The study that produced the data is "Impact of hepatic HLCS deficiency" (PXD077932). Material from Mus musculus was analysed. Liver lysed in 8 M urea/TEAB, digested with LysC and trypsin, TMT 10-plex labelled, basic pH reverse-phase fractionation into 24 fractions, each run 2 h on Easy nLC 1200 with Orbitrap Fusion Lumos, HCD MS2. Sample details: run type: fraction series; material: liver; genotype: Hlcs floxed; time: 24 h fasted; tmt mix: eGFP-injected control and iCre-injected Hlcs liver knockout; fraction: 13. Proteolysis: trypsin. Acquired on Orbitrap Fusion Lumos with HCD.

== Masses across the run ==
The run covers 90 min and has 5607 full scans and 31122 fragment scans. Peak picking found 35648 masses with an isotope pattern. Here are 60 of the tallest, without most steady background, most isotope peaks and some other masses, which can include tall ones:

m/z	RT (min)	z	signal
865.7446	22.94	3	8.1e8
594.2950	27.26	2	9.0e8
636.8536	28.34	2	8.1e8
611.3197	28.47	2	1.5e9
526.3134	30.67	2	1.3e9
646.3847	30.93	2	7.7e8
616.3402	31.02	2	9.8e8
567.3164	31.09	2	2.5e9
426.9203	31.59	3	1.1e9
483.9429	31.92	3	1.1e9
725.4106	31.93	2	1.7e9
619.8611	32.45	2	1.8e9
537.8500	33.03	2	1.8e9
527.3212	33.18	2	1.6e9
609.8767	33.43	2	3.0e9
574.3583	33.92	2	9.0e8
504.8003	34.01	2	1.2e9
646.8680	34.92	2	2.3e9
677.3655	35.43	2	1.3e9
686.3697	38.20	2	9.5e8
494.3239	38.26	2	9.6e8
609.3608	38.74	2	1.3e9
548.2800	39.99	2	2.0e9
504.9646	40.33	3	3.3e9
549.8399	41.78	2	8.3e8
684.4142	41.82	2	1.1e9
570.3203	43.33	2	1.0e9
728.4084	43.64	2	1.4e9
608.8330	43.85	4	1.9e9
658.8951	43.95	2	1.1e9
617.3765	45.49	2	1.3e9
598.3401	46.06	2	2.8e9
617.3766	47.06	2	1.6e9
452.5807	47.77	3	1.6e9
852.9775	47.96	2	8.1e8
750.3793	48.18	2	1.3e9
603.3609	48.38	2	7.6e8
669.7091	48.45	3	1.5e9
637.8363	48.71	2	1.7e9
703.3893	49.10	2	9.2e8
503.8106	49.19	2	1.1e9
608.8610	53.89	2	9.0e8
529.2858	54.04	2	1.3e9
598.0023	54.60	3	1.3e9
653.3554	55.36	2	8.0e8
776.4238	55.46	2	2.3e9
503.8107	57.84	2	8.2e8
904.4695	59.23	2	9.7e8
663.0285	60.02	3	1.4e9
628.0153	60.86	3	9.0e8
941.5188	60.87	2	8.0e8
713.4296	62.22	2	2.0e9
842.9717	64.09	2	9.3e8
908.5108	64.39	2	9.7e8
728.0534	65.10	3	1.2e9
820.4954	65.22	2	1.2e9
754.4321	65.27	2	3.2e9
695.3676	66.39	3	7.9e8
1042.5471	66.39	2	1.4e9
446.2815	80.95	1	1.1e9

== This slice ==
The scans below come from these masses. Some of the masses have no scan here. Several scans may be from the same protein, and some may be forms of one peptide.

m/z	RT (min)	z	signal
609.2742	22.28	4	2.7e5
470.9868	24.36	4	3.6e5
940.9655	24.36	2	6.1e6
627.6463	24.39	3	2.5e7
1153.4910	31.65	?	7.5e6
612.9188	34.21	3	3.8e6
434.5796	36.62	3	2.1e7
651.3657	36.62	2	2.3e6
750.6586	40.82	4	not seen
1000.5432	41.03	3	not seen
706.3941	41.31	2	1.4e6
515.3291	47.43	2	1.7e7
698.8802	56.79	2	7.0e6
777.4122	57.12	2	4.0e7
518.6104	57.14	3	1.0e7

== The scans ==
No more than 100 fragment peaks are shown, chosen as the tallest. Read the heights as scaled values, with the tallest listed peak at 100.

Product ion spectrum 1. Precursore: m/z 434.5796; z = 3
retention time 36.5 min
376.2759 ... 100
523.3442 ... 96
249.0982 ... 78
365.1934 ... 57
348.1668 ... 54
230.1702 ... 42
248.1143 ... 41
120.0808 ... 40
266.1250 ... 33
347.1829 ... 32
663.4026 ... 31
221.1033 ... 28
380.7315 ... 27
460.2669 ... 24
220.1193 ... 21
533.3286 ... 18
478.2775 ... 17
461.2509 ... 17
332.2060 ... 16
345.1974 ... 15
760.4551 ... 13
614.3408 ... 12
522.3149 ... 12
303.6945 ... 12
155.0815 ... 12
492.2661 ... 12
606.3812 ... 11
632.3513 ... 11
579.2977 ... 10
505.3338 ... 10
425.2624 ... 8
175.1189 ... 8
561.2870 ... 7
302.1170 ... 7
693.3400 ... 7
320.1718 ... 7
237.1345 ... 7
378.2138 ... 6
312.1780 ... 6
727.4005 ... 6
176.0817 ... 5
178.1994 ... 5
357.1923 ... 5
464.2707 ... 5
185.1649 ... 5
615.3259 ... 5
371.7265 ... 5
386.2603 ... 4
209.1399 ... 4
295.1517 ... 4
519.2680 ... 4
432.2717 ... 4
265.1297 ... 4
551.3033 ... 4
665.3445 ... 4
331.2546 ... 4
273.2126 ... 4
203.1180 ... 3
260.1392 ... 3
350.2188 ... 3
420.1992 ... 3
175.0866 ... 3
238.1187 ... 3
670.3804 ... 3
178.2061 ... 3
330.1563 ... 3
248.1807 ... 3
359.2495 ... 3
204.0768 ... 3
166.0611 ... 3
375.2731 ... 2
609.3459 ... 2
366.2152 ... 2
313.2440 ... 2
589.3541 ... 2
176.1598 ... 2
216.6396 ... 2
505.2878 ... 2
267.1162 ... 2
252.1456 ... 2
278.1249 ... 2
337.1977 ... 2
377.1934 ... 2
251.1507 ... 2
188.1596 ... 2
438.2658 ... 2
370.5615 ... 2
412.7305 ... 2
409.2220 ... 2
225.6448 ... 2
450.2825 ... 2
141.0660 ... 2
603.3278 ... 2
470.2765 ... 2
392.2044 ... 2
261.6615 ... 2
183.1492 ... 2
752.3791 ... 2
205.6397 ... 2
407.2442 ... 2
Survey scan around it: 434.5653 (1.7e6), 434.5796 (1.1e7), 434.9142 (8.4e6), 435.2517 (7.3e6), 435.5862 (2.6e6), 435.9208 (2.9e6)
Best hit: QHVIPGM[Oxidation]FK[TMT6plex] (prob. 99%)
Protein: Cytoplasmic aconitate hydratase (Aco1, P28271)
Assigned peaks: 376.2759 y1 | 523.3442 y2 | 670.3804 y3 | 727.4005 y4 | 412.7305 y5++ | 266.1250 b2 | 365.1934 b3 | 478.2775 b4 | 632.3513 b6 | 359.2495 y1-NH3 | 505.3338 y2-H2O | 606.3812 y3-CH4SO | 663.4026 y4-CH4SO | 760.4551 y5-CH4SO | 380.7315 y5-CH4SO++ | 248.1143 b2-H2O | 249.0982 b2-NH3 | 347.1829 b3-H2O | 348.1668 b3-NH3 | 460.2669 b4-H2O | 461.2509 b4-NH3 | 614.3408 b6-H2O | 615.3259 b6-NH3 | 337.1977 a3 | 450.2825 a4 | 155.0815 internal PG | 209.1399 internal HV-CO | 237.1345 internal HV | 302.1170 internal PGM[Oxidation] | 350.2188 internal HVI | 120.0808 Imm-F | 230.1702 intact tag

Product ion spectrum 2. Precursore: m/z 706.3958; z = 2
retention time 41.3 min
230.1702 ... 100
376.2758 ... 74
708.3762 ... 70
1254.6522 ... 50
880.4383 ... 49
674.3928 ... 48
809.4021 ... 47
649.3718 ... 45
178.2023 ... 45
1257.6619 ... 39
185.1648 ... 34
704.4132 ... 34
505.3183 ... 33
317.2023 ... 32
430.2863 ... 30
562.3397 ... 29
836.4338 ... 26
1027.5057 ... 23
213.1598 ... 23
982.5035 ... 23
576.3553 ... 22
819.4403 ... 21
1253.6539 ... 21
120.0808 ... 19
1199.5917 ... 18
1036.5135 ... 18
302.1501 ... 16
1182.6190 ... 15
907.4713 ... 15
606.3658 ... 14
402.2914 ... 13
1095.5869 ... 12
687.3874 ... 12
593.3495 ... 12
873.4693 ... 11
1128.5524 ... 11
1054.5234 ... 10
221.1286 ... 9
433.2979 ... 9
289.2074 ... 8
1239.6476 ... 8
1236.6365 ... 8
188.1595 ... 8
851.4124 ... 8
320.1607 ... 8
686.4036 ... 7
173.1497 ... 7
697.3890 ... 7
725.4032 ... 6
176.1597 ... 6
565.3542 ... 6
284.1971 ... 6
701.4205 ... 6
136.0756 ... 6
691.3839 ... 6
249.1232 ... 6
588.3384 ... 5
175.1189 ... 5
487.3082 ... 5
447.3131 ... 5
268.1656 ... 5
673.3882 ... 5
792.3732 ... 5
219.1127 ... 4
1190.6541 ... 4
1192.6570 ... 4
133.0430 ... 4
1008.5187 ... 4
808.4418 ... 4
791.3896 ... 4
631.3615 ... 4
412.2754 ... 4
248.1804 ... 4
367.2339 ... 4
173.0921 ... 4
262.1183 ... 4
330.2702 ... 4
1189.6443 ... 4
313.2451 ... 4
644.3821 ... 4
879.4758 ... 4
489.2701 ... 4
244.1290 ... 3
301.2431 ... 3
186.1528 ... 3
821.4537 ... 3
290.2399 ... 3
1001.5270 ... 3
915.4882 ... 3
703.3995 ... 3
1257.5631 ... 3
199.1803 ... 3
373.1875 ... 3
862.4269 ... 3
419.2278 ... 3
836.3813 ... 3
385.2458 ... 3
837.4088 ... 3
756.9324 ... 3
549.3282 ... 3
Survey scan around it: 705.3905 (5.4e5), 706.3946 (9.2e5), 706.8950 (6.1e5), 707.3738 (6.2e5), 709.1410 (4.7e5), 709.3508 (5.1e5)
Best hit: [TMT6plex]-SLYDQAEK[TMT6plex] (prob. 99%)
Protein: 26S proteasome non-ATPase regulatory subunit 3 (Psmd3, P14685)
Assigned peaks: 376.2758 y1 | 505.3183 y2 | 576.3553 y3 | 704.4132 y4 | 819.4403 y5 | 982.5035 y6 | 1095.5869 y7 | 317.2023 b1 | 430.2863 b2 | 593.3495 b3 | 708.3762 b4 | 836.4338 b5 | 907.4713 b6 | 1036.5135 b7 | 487.3082 y2-H2O | 686.4036 y4-H2O | 687.3874 y4-NH3 | 412.2754 b2-H2O | 289.2074 a1 | 402.2914 a2 | 565.3542 a3 | 808.4418 a5 | 879.4758 a6 | 1008.5187 a7 | 697.3890 prec-H2O++ | 136.0756 Imm-Y | 230.1702 intact tag

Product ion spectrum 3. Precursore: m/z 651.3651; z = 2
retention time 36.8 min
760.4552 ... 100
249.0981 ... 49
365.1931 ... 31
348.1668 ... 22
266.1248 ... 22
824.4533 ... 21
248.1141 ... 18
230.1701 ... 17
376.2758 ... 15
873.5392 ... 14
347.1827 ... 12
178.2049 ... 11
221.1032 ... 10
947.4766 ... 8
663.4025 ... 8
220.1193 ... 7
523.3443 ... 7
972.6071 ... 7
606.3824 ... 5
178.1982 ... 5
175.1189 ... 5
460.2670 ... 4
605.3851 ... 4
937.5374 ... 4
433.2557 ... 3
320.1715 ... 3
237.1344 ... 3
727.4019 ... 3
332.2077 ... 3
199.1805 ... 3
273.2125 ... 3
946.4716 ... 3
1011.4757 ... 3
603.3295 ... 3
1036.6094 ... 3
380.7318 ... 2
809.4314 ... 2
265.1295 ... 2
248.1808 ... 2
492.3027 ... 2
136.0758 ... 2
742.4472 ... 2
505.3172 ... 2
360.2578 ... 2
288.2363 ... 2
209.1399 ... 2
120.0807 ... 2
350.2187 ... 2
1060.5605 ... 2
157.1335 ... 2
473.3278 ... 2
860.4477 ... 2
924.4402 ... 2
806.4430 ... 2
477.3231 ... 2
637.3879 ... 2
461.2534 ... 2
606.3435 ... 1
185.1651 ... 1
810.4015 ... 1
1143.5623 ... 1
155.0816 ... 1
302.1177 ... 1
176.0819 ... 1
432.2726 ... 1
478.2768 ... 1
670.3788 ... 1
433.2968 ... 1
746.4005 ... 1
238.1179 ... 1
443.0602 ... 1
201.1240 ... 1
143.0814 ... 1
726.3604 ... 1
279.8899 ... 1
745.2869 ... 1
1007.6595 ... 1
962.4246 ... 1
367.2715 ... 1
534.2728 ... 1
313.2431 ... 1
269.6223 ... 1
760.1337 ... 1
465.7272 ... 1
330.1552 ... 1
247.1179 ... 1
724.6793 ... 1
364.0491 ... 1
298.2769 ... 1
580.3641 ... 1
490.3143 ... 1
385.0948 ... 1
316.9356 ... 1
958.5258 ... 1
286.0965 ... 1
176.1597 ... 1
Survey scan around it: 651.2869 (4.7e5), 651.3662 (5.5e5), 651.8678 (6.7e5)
Same neutral mass as scan 1, in a different charge state and at about the same time. The peaks in common include that scan's b2, b3, b4, y1, y2, y3 and y4.
Best hit: QHVIPGM[Oxidation]FK[TMT6plex] (prob. 99%)
Protein: Cytoplasmic aconitate hydratase (Aco1, P28271)
Assigned peaks: 376.2758 y1 | 523.3443 y2 | 670.3788 y3 | 727.4019 y4 | 824.4533 y5 | 937.5374 y6 | 1036.6094 y7 | 266.1248 b2 | 365.1931 b3 | 478.2768 b4 | 606.3824 y3-CH4SO | 663.4025 y4-CH4SO | 760.4552 y5-CH4SO | 873.5392 y6-CH4SO | 972.6071 y7-CH4SO | 248.1141 b2-H2O | 249.0981 b2-NH3 | 347.1827 b3-H2O | 348.1668 b3-NH3 | 460.2670 b4-H2O | 461.2534 b4-NH3 | 155.0816 internal PG | 209.1399 internal HV-CO | 237.1344 internal HV | 302.1177 internal PGM[Oxidation] | 350.2187 internal HVI | 120.0807 Imm-F | 230.1701 intact tag

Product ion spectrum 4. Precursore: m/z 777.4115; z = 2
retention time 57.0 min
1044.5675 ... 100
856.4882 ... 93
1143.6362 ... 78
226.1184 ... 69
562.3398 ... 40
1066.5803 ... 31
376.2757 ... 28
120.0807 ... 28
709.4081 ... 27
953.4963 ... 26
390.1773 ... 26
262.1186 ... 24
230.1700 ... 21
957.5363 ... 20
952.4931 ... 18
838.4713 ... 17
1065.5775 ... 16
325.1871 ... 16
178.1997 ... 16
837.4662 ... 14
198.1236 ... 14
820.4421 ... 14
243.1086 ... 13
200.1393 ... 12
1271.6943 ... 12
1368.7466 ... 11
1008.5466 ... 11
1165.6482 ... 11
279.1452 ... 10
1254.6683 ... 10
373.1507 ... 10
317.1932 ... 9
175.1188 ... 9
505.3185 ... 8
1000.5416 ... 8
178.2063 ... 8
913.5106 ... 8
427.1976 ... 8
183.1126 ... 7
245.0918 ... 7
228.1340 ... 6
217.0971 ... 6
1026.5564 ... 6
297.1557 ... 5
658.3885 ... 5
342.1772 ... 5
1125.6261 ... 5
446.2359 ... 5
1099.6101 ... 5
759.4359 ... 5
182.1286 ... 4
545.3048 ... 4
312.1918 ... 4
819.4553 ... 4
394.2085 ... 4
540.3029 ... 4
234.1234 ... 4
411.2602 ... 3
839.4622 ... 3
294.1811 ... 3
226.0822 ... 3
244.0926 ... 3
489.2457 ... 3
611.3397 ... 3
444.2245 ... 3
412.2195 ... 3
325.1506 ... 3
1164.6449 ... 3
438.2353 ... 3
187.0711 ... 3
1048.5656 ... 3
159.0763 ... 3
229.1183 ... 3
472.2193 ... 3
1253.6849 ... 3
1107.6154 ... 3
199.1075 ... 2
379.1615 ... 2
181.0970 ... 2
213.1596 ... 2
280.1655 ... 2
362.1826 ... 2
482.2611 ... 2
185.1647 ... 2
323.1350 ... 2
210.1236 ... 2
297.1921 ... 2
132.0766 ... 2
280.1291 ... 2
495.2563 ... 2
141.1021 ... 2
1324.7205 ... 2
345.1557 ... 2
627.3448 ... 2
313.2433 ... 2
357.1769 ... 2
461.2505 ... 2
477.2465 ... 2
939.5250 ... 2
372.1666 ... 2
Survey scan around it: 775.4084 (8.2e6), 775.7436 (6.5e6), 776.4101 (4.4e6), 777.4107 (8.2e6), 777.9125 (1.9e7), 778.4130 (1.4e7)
Best hit: FNQVLDQFGEK[TMT6plex] (prob. 99%)
Protein: 26S proteasome non-ATPase regulatory subunit 3 (Psmd3, P14685)
Assigned peaks: 376.2757 y1 | 505.3185 y2 | 562.3398 y3 | 709.4081 y4 | 837.4662 y5 | 952.4931 y6 | 1065.5775 y7 | 1164.6449 y8 | 262.1186 b2 | 390.1773 b3 | 489.2457 b4 | 819.4553 y5-H2O | 820.4421 y5-NH3 | 245.0918 b2-NH3 | 372.1666 b3-H2O | 373.1507 b3-NH3 | 472.2193 b4-NH3 | 234.1234 a2 | 362.1826 a3 | 461.2505 a4 | 342.1772 internal NQV | 357.1769 internal LDQ | 120.0807 Imm-F | 230.1700 intact tag

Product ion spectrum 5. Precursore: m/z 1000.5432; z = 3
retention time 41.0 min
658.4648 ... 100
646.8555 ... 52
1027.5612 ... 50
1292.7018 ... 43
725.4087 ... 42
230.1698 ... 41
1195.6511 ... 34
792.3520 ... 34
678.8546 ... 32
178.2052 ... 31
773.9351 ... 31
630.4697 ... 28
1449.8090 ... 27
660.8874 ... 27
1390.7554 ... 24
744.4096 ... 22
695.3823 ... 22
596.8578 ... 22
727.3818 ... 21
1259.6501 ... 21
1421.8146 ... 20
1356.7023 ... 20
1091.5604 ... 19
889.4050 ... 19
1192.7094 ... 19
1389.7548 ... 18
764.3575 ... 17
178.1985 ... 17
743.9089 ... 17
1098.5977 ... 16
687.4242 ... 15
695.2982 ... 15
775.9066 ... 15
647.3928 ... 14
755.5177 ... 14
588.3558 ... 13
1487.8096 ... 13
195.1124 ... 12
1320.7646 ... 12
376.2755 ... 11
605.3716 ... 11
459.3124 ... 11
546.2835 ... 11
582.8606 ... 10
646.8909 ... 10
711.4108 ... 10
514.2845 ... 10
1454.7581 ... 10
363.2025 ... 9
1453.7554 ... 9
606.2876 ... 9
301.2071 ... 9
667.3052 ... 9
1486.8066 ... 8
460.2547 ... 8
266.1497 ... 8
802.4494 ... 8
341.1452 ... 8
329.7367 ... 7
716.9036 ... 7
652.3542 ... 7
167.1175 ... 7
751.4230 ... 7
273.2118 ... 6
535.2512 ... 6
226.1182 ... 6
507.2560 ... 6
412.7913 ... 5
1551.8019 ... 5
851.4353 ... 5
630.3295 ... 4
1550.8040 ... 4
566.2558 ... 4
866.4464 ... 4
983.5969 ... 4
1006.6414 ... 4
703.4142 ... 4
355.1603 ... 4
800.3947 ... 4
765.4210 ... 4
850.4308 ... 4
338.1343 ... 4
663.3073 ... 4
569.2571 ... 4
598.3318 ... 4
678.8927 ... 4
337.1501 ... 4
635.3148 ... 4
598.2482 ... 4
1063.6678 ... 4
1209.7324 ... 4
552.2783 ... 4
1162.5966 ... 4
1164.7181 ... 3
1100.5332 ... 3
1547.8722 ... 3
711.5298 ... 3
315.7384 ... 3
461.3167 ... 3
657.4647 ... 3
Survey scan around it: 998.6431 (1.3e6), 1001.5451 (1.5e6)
Best hit: [TMT6plex]-AK[TMT6plex]PPPGGEQEPPPPAPQDVEM[Oxidation]K[TMT6plex] (prob. 99%)
Protein: 26S proteasome non-ATPase regulatory subunit 3 (Psmd3, P14685)
Assigned peaks: 376.2755 y1 | 652.3542 y3 | 751.4230 y4 | 866.4464 y5 | 1091.5604 y7 | 546.2835 y7++ | 1162.5966 y8 | 1259.6501 y9 | 630.3295 y9++ | 1356.7023 y10 | 678.8546 y10++ | 1453.7554 y11 | 727.3818 y11++ | 1550.8040 y12 | 775.9066 y12++ | 301.2071 b1 | 658.4648 b2 | 329.7367 b2++ | 755.5177 b3 | 1006.6414 b6 | 1063.6678 b7 | 1192.7094 b8 | 596.8578 b8++ | 1320.7646 b9 | 660.8874 b9++ | 1449.8090 b10 | 725.4087 b10++ | 773.9351 b11++ | 459.3124 y2-CH4SO | 588.3558 y3-CH4SO | 687.4242 y4-CH4SO | 802.4494 y5-CH4SO | 1027.5612 y7-CH4SO | 514.2845 y7-CH4SO++ | 1098.5977 y8-CH4SO | 1195.6511 y9-CH4SO | 598.3318 y9-CH4SO++ | 1292.7018 y10-CH4SO | 646.8555 y10-CH4SO++ | 1389.7548 y11-CH4SO | 695.3823 y11-CH4SO++ | 1486.8066 y12-CH4SO | 743.9089 y12-CH4SO++ | 765.4210 b11-NH3++ | 273.2118 a1 | 630.4697 a2 | 1164.7181 a8 | 1421.8146 a10 | 167.1175 internal PP-CO | 195.1124 internal PP | 226.1182 internal PQ | 266.1497 internal PPA | 337.1501 internal QEP-H2O | 341.1452 internal PQD | 355.1603 internal QEP | 363.2025 internal PPPA | 460.2547 internal PPPPA | 535.2512 internal PPPGGE | 566.2558 internal PPGGEQ | 569.2571 internal PQDVE | 598.2482 internal PGGEQE | 606.2876 internal PPAPQD | 230.1698 intact tag | 744.4096 y12-CH4SO++ isotope | 1390.7554 y11-CH4SO isotope | 1454.7581 y11 isotope | 1487.8096 y12-CH4SO isotope | 1551.8019 y12 isotope

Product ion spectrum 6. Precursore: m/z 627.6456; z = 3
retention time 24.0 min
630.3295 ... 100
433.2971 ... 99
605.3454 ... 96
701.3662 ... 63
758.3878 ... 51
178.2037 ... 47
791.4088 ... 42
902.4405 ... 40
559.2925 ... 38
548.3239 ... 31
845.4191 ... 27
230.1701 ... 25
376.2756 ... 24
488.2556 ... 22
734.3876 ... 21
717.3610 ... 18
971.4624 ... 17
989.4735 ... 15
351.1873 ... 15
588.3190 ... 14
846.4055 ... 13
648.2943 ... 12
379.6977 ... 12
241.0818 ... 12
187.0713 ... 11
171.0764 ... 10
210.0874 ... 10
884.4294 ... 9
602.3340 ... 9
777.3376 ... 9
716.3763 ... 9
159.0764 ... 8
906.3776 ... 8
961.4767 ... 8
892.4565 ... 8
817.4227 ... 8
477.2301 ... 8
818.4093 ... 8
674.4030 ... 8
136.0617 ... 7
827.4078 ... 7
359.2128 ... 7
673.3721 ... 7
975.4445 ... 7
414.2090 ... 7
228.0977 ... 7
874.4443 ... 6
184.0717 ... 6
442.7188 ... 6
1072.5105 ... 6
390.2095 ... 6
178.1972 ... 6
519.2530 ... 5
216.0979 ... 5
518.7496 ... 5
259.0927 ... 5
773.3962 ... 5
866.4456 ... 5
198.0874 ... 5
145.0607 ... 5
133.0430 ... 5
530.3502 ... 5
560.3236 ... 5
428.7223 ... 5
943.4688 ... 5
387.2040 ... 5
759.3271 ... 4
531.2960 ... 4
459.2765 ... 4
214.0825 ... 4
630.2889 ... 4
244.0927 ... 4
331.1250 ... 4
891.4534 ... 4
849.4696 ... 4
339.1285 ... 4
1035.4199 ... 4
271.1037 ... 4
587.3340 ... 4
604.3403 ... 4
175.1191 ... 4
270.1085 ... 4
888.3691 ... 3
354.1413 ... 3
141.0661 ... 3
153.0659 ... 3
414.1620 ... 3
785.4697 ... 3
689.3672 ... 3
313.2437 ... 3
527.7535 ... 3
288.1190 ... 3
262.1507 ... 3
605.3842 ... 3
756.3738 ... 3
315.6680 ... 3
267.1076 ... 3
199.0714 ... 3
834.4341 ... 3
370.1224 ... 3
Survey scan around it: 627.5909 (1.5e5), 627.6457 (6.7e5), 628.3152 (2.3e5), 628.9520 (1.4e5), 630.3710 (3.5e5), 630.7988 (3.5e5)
Best hit: [TMT6plex]-EEAAAGSGSTGEGDGK[TMT6plex] (prob. 99%)
Protein: 26S proteasome non-ATPase regulatory subunit 3 (Psmd3, P14685)
Assigned peaks: 376.2756 y1 | 433.2971 y2 | 548.3239 y3 | 605.3454 y4 | 734.3876 y5 | 791.4088 y6 | 892.4565 y7 | 359.2128 b1 | 488.2556 b2 | 559.2925 b3 | 630.3295 b4 | 701.3662 b5 | 758.3878 b6 | 845.4191 b7 | 902.4405 b8 | 989.4735 b9 | 587.3340 y4-H2O | 588.3190 y4-NH3 | 716.3763 y5-H2O | 717.3610 y5-NH3 | 773.3962 y6-H2O | 387.2040 y6-H2O++ | 874.4443 y7-H2O | 961.4767 y8-H2O | 827.4078 b7-H2O | 884.4294 b8-H2O | 971.4624 b9-H2O | 1072.5105 b10-H2O | 531.2960 a3 | 602.3340 a4 | 673.3721 a5 | 817.4227 a7 | 141.0661 internal TG-H2O | 145.0607 internal GS | 159.0764 internal TG | 187.0713 internal GE | 198.0874 internal AGS-H2O | 216.0979 internal AGS | 244.0927 internal GEG | 270.1085 internal TGE-H2O | 288.1190 internal TGE | 230.1701 intact tag
Another precursor seems to contribute: [TMT6plex]-AGTEEEEEEEEQSR, charge 3, m/z 627.61; its peaks: 175.1191 y1 | 262.1507 y2 | 390.2095 y3 | 459.2765 b3 | 519.2530 y4 | 648.2943 y5 | 777.3376 y6 | 846.4055 b6 | 906.3776 y7 | 975.4445 b7 | 1035.4199 y8

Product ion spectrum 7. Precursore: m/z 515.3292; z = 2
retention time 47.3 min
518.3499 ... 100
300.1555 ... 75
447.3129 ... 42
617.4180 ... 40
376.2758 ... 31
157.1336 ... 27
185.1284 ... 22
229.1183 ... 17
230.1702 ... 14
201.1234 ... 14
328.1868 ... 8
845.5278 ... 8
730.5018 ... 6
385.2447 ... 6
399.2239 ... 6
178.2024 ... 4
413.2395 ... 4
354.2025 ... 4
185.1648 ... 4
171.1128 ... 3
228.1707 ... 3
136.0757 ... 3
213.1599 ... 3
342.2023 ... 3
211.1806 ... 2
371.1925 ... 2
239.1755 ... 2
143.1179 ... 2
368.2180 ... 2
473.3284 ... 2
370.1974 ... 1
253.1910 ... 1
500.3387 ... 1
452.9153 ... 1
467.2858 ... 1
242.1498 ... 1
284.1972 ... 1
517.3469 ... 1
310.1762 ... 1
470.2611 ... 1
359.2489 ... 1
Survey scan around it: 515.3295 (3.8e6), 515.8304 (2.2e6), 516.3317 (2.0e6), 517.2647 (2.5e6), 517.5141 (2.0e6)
Best hit: ALDLVAAK[TMT6plex] (prob. 99%)
Protein: 26S proteasome non-ATPase regulatory subunit 3 (Psmd3, P14685)
Assigned peaks: 376.2758 y1 | 447.3129 y2 | 518.3499 y3 | 617.4180 y4 | 730.5018 y5 | 845.5278 y6 | 185.1284 b2 | 300.1555 b3 | 413.2395 b4 | 359.2489 y1-NH3 | 500.3387 y3-H2O | 157.1336 a2 | 385.2447 a4 | 143.1179 internal VA-CO | 171.1128 internal VA | 185.1648 internal LV-CO | 201.1234 internal LD-CO | 213.1599 internal LV | 229.1183 internal LD | 242.1498 internal VAA | 284.1972 internal LVA | 328.1868 internal DLV | 342.2023 internal LDL | 399.2239 internal DLVA | 230.1702 intact tag

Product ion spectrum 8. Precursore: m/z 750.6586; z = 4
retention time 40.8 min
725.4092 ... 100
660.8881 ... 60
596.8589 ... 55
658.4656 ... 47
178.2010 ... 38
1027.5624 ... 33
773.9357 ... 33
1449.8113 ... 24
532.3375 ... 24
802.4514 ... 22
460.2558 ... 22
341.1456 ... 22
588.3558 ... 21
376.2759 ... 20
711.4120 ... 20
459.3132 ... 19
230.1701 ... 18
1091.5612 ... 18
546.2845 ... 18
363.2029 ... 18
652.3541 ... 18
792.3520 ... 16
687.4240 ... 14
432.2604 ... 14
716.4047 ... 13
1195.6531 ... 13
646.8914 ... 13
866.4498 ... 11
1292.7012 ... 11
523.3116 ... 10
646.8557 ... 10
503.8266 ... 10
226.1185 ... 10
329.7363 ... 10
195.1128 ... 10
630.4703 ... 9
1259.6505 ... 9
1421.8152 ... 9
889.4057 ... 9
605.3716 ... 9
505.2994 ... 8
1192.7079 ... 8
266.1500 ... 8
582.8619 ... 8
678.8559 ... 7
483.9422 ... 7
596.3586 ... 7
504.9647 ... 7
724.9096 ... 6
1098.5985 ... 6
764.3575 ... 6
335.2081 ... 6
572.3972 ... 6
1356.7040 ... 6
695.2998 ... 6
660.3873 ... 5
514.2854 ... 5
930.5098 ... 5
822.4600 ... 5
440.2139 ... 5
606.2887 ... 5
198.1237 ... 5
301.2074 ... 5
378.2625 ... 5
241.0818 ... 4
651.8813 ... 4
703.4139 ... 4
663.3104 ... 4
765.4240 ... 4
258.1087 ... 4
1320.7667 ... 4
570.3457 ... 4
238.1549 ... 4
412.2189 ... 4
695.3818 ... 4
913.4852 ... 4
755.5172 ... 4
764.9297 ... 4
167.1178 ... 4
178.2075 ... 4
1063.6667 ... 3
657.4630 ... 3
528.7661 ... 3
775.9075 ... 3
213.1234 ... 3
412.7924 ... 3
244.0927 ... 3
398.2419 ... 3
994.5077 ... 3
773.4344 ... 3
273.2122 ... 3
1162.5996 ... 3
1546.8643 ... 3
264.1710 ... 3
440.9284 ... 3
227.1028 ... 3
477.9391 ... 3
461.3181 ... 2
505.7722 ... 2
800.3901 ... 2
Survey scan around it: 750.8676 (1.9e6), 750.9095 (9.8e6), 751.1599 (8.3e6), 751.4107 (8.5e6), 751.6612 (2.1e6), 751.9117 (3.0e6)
The same neutral mass as scan 5, at another charge and at about the same time. The peaks in common include scan 5's y5, y7, y7++, y8, y9, y10, y10++ and y12++.
Best hit: [TMT6plex]-AK[TMT6plex]PPPGGEQEPPPPAPQDVEM[Oxidation]K[TMT6plex] (prob. 99%)
Protein: 26S proteasome non-ATPase regulatory subunit 3 (Psmd3, P14685)
Assigned peaks: 376.2759 y1 | 523.3116 y2 | 652.3541 y3 | 866.4498 y5 | 994.5077 y6 | 1091.5612 y7 | 546.2845 y7++ | 1162.5996 y8 | 1259.6505 y9 | 1356.7040 y10 | 678.8559 y10++ | 775.9075 y12++ | 301.2074 b1 | 658.4656 b2 | 329.7363 b2++ | 755.5172 b3 | 378.2625 b3++ | 503.8266 b6++ | 1063.6667 b7 | 532.3375 b7++ | 1192.7079 b8 | 596.8589 b8++ | 1320.7667 b9 | 660.8881 b9++ | 1449.8113 b10 | 725.4092 b10++ | 1546.8643 b11 | 773.9357 b11++ | 822.4600 b12++ | 459.3132 y2-CH4SO | 505.2994 y2-H2O | 588.3558 y3-CH4SO | 687.4240 y4-CH4SO | 802.4514 y5-CH4SO | 930.5098 y6-CH4SO | 1027.5624 y7-CH4SO | 514.2854 y7-CH4SO++ | 1098.5985 y8-CH4SO | 1195.6531 y9-CH4SO | 1292.7012 y10-CH4SO | 646.8557 y10-CH4SO++ | 651.8813 b9-H2O++ | 716.4047 b10-H2O++ | 764.9297 b11-H2O++ | 765.4240 b11-NH3++ | 273.2122 a1 | 630.4703 a2 | 1421.8152 a10 | 167.1178 internal PP-CO | 195.1128 internal PP | 198.1237 internal PQ-CO | 226.1185 internal PQ | 227.1028 internal EP | 244.0927 internal QD | 258.1087 internal EQ | 266.1500 internal PPA | 341.1456 internal PQD | 363.2029 internal PPPA | 440.2139 internal PQDV | 460.2558 internal PPPPA | 606.2887 internal PPAPQD | 230.1701 intact tag

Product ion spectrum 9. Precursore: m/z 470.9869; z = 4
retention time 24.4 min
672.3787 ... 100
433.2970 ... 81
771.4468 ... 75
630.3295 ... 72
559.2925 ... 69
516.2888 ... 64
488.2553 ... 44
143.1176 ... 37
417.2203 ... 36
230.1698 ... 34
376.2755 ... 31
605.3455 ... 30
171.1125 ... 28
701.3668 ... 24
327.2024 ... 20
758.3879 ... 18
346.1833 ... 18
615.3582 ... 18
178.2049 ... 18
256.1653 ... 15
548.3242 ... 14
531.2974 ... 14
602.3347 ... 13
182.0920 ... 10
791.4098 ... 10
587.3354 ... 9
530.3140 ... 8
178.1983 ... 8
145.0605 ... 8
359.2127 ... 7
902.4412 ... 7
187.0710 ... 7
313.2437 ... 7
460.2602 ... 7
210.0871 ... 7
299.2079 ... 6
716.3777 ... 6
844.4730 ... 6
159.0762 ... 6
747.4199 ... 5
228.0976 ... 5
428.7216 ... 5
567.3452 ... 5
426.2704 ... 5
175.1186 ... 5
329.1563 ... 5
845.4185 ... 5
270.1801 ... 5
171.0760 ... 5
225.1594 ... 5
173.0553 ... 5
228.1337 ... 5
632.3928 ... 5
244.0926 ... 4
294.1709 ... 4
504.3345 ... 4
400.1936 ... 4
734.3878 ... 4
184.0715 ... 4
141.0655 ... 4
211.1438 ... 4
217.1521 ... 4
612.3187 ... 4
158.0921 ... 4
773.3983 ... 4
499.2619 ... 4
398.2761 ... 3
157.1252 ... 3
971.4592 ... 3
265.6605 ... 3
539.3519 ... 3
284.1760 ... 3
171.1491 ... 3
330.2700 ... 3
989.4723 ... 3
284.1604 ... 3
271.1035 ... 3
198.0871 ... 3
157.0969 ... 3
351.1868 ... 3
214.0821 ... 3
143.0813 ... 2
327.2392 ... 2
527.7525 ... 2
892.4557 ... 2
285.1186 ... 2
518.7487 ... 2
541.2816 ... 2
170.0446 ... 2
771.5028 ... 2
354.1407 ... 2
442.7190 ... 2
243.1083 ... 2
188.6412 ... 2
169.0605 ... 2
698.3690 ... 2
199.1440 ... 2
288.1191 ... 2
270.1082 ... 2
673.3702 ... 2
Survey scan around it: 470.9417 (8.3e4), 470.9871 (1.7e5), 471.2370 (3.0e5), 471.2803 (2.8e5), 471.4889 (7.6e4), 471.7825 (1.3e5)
The same neutral mass as scan 6, in a different charge state and at about the same time. The peaks in common include scan 6's b9, y1, y2, y3, y4, y5, y6 and y7.
Best hit: [TMT6plex]-EEAAAGSGSTGEGDGK[TMT6plex] (prob. 99%)
Protein: 26S proteasome non-ATPase regulatory subunit 3 (Psmd3, P14685)
Assigned peaks: 376.2755 y1 | 188.6412 y1++ | 433.2970 y2 | 217.1521 y2++ | 548.3242 y3 | 605.3455 y4 | 734.3878 y5 | 791.4098 y6 | 892.4557 y7 | 359.2127 b1 | 488.2553 b2 | 559.2925 b3 | 630.3295 b4 | 701.3668 b5 | 758.3879 b6 | 845.4185 b7 | 902.4412 b8 | 989.4723 b9 | 530.3140 y3-H2O | 265.6605 y3-H2O++ | 587.3354 y4-H2O | 294.1709 y4-H2O++ | 716.3777 y5-H2O | 773.3983 y6-H2O | 541.2816 b3-H2O | 612.3187 b4-H2O | 971.4592 b9-H2O | 460.2602 a2 | 531.2974 a3 | 602.3347 a4 | 673.3702 a5 | 141.0655 internal TG-H2O | 143.0813 internal AA | 145.0605 internal GS | 159.0762 internal TG | 169.0605 internal GE-H2O | 173.0553 internal GD | 187.0710 internal GE | 244.0926 internal GEG | 270.1082 internal TGE-H2O | 288.1191 internal TGE | 230.1698 intact tag

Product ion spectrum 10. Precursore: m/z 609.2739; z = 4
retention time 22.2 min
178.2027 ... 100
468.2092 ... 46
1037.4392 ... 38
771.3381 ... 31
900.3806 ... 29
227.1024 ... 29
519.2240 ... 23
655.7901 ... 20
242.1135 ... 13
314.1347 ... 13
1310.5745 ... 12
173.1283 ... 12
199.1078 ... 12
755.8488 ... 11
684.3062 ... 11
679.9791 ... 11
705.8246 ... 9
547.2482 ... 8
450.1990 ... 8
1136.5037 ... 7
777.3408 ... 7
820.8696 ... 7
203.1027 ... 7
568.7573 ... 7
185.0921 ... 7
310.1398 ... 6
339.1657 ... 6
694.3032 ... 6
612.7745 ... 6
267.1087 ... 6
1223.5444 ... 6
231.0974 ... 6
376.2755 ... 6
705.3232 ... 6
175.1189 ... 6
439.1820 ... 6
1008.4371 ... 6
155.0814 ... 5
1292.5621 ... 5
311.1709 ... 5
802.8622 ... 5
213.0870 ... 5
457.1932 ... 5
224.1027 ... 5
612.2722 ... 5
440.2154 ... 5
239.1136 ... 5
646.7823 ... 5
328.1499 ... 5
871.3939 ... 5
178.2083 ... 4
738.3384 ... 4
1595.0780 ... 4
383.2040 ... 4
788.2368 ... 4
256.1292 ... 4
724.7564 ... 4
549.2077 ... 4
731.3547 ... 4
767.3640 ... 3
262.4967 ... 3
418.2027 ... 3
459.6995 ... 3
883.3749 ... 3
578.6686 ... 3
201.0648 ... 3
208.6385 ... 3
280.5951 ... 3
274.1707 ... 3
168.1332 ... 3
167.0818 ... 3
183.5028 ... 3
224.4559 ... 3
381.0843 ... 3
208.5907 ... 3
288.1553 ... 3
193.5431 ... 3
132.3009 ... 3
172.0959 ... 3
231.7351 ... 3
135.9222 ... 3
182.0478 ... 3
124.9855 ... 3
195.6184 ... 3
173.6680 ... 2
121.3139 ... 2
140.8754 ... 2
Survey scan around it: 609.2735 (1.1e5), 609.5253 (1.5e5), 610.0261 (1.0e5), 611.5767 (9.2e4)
Best hit: unidentified

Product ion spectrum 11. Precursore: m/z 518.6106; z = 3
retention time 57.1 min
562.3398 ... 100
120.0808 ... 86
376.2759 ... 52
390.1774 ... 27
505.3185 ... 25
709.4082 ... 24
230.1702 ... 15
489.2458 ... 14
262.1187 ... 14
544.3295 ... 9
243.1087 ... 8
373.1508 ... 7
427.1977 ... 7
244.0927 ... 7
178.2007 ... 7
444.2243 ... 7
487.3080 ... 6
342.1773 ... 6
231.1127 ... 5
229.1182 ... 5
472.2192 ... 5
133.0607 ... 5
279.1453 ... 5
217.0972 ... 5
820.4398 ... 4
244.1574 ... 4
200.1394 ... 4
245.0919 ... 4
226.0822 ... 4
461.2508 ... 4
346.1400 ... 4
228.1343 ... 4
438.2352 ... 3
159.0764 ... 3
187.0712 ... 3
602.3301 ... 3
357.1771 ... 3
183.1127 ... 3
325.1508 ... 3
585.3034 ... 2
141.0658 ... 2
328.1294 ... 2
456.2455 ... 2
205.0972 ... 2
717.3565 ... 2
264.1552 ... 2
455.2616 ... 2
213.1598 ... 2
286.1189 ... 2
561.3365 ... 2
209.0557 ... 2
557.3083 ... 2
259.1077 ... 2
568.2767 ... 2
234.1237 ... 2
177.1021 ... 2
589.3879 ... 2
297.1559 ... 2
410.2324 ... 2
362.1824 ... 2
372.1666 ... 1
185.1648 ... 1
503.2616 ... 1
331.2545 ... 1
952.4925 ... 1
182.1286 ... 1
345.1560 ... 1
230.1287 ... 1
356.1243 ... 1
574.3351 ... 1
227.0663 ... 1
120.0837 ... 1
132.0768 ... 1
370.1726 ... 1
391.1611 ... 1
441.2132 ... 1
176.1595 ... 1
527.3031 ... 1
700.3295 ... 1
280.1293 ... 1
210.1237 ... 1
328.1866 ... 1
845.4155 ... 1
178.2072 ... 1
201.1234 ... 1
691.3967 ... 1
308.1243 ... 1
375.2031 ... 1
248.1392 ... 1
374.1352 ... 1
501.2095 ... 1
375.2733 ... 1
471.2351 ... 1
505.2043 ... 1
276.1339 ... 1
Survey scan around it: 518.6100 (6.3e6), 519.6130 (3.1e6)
The same neutral mass as scan 4, at another charge and at about the same time. Shared peaks include scan 4's b2, b3, b4, y1, y2, y3, y4 and y6.
Best hit: FNQVLDQFGEK[TMT6plex] (prob. 99%)
Protein: 26S proteasome non-ATPase regulatory subunit 3 (Psmd3, P14685)
Assigned peaks: 376.2759 y1 | 505.3185 y2 | 562.3398 y3 | 709.4082 y4 | 952.4925 y6 | 262.1187 b2 | 390.1774 b3 | 489.2458 b4 | 602.3301 b5 | 717.3565 b6 | 845.4155 b7 | 487.3080 y2-H2O | 244.1574 y2-H2O++ | 544.3295 y3-H2O | 691.3967 y4-H2O | 820.4398 y5-NH3 | 410.2324 y5-H2O++ | 245.0919 b2-NH3 | 372.1666 b3-H2O | 373.1508 b3-NH3 | 471.2351 b4-H2O | 472.2192 b4-NH3 | 585.3034 b5-NH3 | 700.3295 b6-NH3 | 234.1237 a2 | 362.1824 a3 | 461.2508 a4 | 574.3351 a5 | 159.0764 internal GE-CO | 177.1021 internal FG-CO | 185.1648 internal VL-CO | 187.0712 internal GE | 200.1394 internal QV-CO | 201.1234 internal LD-CO | 205.0972 internal FG | 213.1598 internal VL | 228.1343 internal QV | 229.1182 internal LD | 243.1087 internal NQ | 244.0927 internal DQ | 248.1392 internal QF-CO | 276.1339 internal QF | 328.1866 internal VLD | 342.1773 internal NQV | 357.1771 internal LDQ | 391.1611 internal DQF | 455.2616 internal NQVL | 456.2455 internal QVLD | 120.0808 Imm-F | 230.1702 intact tag

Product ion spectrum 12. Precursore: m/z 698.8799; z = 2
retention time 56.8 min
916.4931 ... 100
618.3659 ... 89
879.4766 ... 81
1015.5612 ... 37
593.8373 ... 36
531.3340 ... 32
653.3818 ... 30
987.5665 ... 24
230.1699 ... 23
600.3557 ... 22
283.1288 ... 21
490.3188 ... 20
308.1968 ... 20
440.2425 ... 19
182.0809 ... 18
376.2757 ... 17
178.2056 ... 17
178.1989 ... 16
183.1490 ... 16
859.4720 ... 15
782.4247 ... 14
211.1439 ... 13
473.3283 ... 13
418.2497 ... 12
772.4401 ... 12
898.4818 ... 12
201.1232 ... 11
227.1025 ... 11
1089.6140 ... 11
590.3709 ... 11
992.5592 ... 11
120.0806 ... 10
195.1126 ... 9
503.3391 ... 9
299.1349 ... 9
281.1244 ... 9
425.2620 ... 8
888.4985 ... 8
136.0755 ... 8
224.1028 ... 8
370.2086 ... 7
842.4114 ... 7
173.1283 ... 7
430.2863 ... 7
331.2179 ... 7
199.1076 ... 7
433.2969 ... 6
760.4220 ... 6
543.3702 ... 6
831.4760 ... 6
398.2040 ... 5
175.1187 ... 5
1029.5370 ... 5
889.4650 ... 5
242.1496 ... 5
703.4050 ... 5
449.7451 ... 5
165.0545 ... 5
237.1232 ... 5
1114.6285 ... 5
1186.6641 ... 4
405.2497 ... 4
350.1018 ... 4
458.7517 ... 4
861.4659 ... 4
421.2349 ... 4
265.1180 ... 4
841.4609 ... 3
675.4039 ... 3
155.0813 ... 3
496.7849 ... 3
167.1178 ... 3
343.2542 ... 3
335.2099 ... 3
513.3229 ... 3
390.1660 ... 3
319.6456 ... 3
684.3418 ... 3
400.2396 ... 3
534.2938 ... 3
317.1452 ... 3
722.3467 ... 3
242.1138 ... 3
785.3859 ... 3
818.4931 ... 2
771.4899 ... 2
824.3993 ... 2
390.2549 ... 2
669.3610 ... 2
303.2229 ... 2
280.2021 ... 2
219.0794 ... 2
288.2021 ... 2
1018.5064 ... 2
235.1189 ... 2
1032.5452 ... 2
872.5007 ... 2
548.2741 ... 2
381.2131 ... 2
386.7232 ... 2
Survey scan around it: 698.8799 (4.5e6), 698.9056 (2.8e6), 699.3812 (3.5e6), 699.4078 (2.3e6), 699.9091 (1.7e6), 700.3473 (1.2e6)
Best hit: [TMT6plex]-TSLSPGSGVVTY (prob. 99%)
Protein: Cytoplasmic aconitate hydratase (Aco1, P28271)
Assigned peaks: 182.0809 y1 | 283.1288 y2 | 331.2179 b1 | 418.2497 b2 | 531.3340 b3 | 618.3659 b4 | 772.4401 b6 | 859.4720 b7 | 916.4931 b8 | 1015.5612 b9 | 1114.6285 b10 | 265.1180 y2-H2O | 400.2396 b2-H2O | 513.3229 b3-H2O | 600.3557 b4-H2O | 841.4609 b7-H2O | 898.4818 b8-H2O | 303.2229 a1 | 390.2549 a2 | 503.3391 a3 | 590.3709 a4 | 831.4760 a7 | 888.4985 a8 | 987.5665 a9 | 224.1028 internal SPG-H2O | 242.1138 internal SPG | 299.1349 internal PGSG | 398.2040 internal PGSGV | 136.0755 Imm-Y | 230.1699 intact tag

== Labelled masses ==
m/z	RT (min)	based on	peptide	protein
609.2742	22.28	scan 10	unassigned	-
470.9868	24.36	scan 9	[TMT6plex]-EEAAAGSGSTGEGDGK[TMT6plex]	Psmd3
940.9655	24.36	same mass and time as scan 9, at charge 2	[TMT6plex]-EEAAAGSGSTGEGDGK[TMT6plex]	Psmd3
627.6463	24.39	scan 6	[TMT6plex]-EEAAAGSGSTGEGDGK[TMT6plex]	Psmd3
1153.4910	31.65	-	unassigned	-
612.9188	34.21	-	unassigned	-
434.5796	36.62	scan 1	QHVIPGM[Oxidation]FK[TMT6plex]	Aco1
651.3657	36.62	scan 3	QHVIPGM[Oxidation]FK[TMT6plex]	Aco1
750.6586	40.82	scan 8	[TMT6plex]-AK[TMT6plex]PPPGGEQEPPPPAPQDVEM[Oxidation]K[TMT6plex]	Psmd3
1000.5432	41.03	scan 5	[TMT6plex]-AK[TMT6plex]PPPGGEQEPPPPAPQDVEM[Oxidation]K[TMT6plex]	Psmd3
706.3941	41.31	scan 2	[TMT6plex]-SLYDQAEK[TMT6plex]	Psmd3
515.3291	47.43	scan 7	ALDLVAAK[TMT6plex]	Psmd3
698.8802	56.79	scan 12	[TMT6plex]-TSLSPGSGVVTY	Aco1
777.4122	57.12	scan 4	FNQVLDQFGEK[TMT6plex]	Psmd3
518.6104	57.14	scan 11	FNQVLDQFGEK[TMT6plex]	Psmd3

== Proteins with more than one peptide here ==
- Scans 1, 3 and 12: 2 peptides of Cytoplasmic aconitate hydratase (Aco1, P28271). These scans cover residues 469-480 and 602-610 of its 889 residues.
- Scans 2, 4, 5, 6, 7, 8, 9 and 11: 5 peptides of 26S proteasome non-ATPase regulatory subunit 3 (Psmd3, P14685). These scans cover residues 15-52, 198-205, 258-265 and 371-381 of its 530 residues.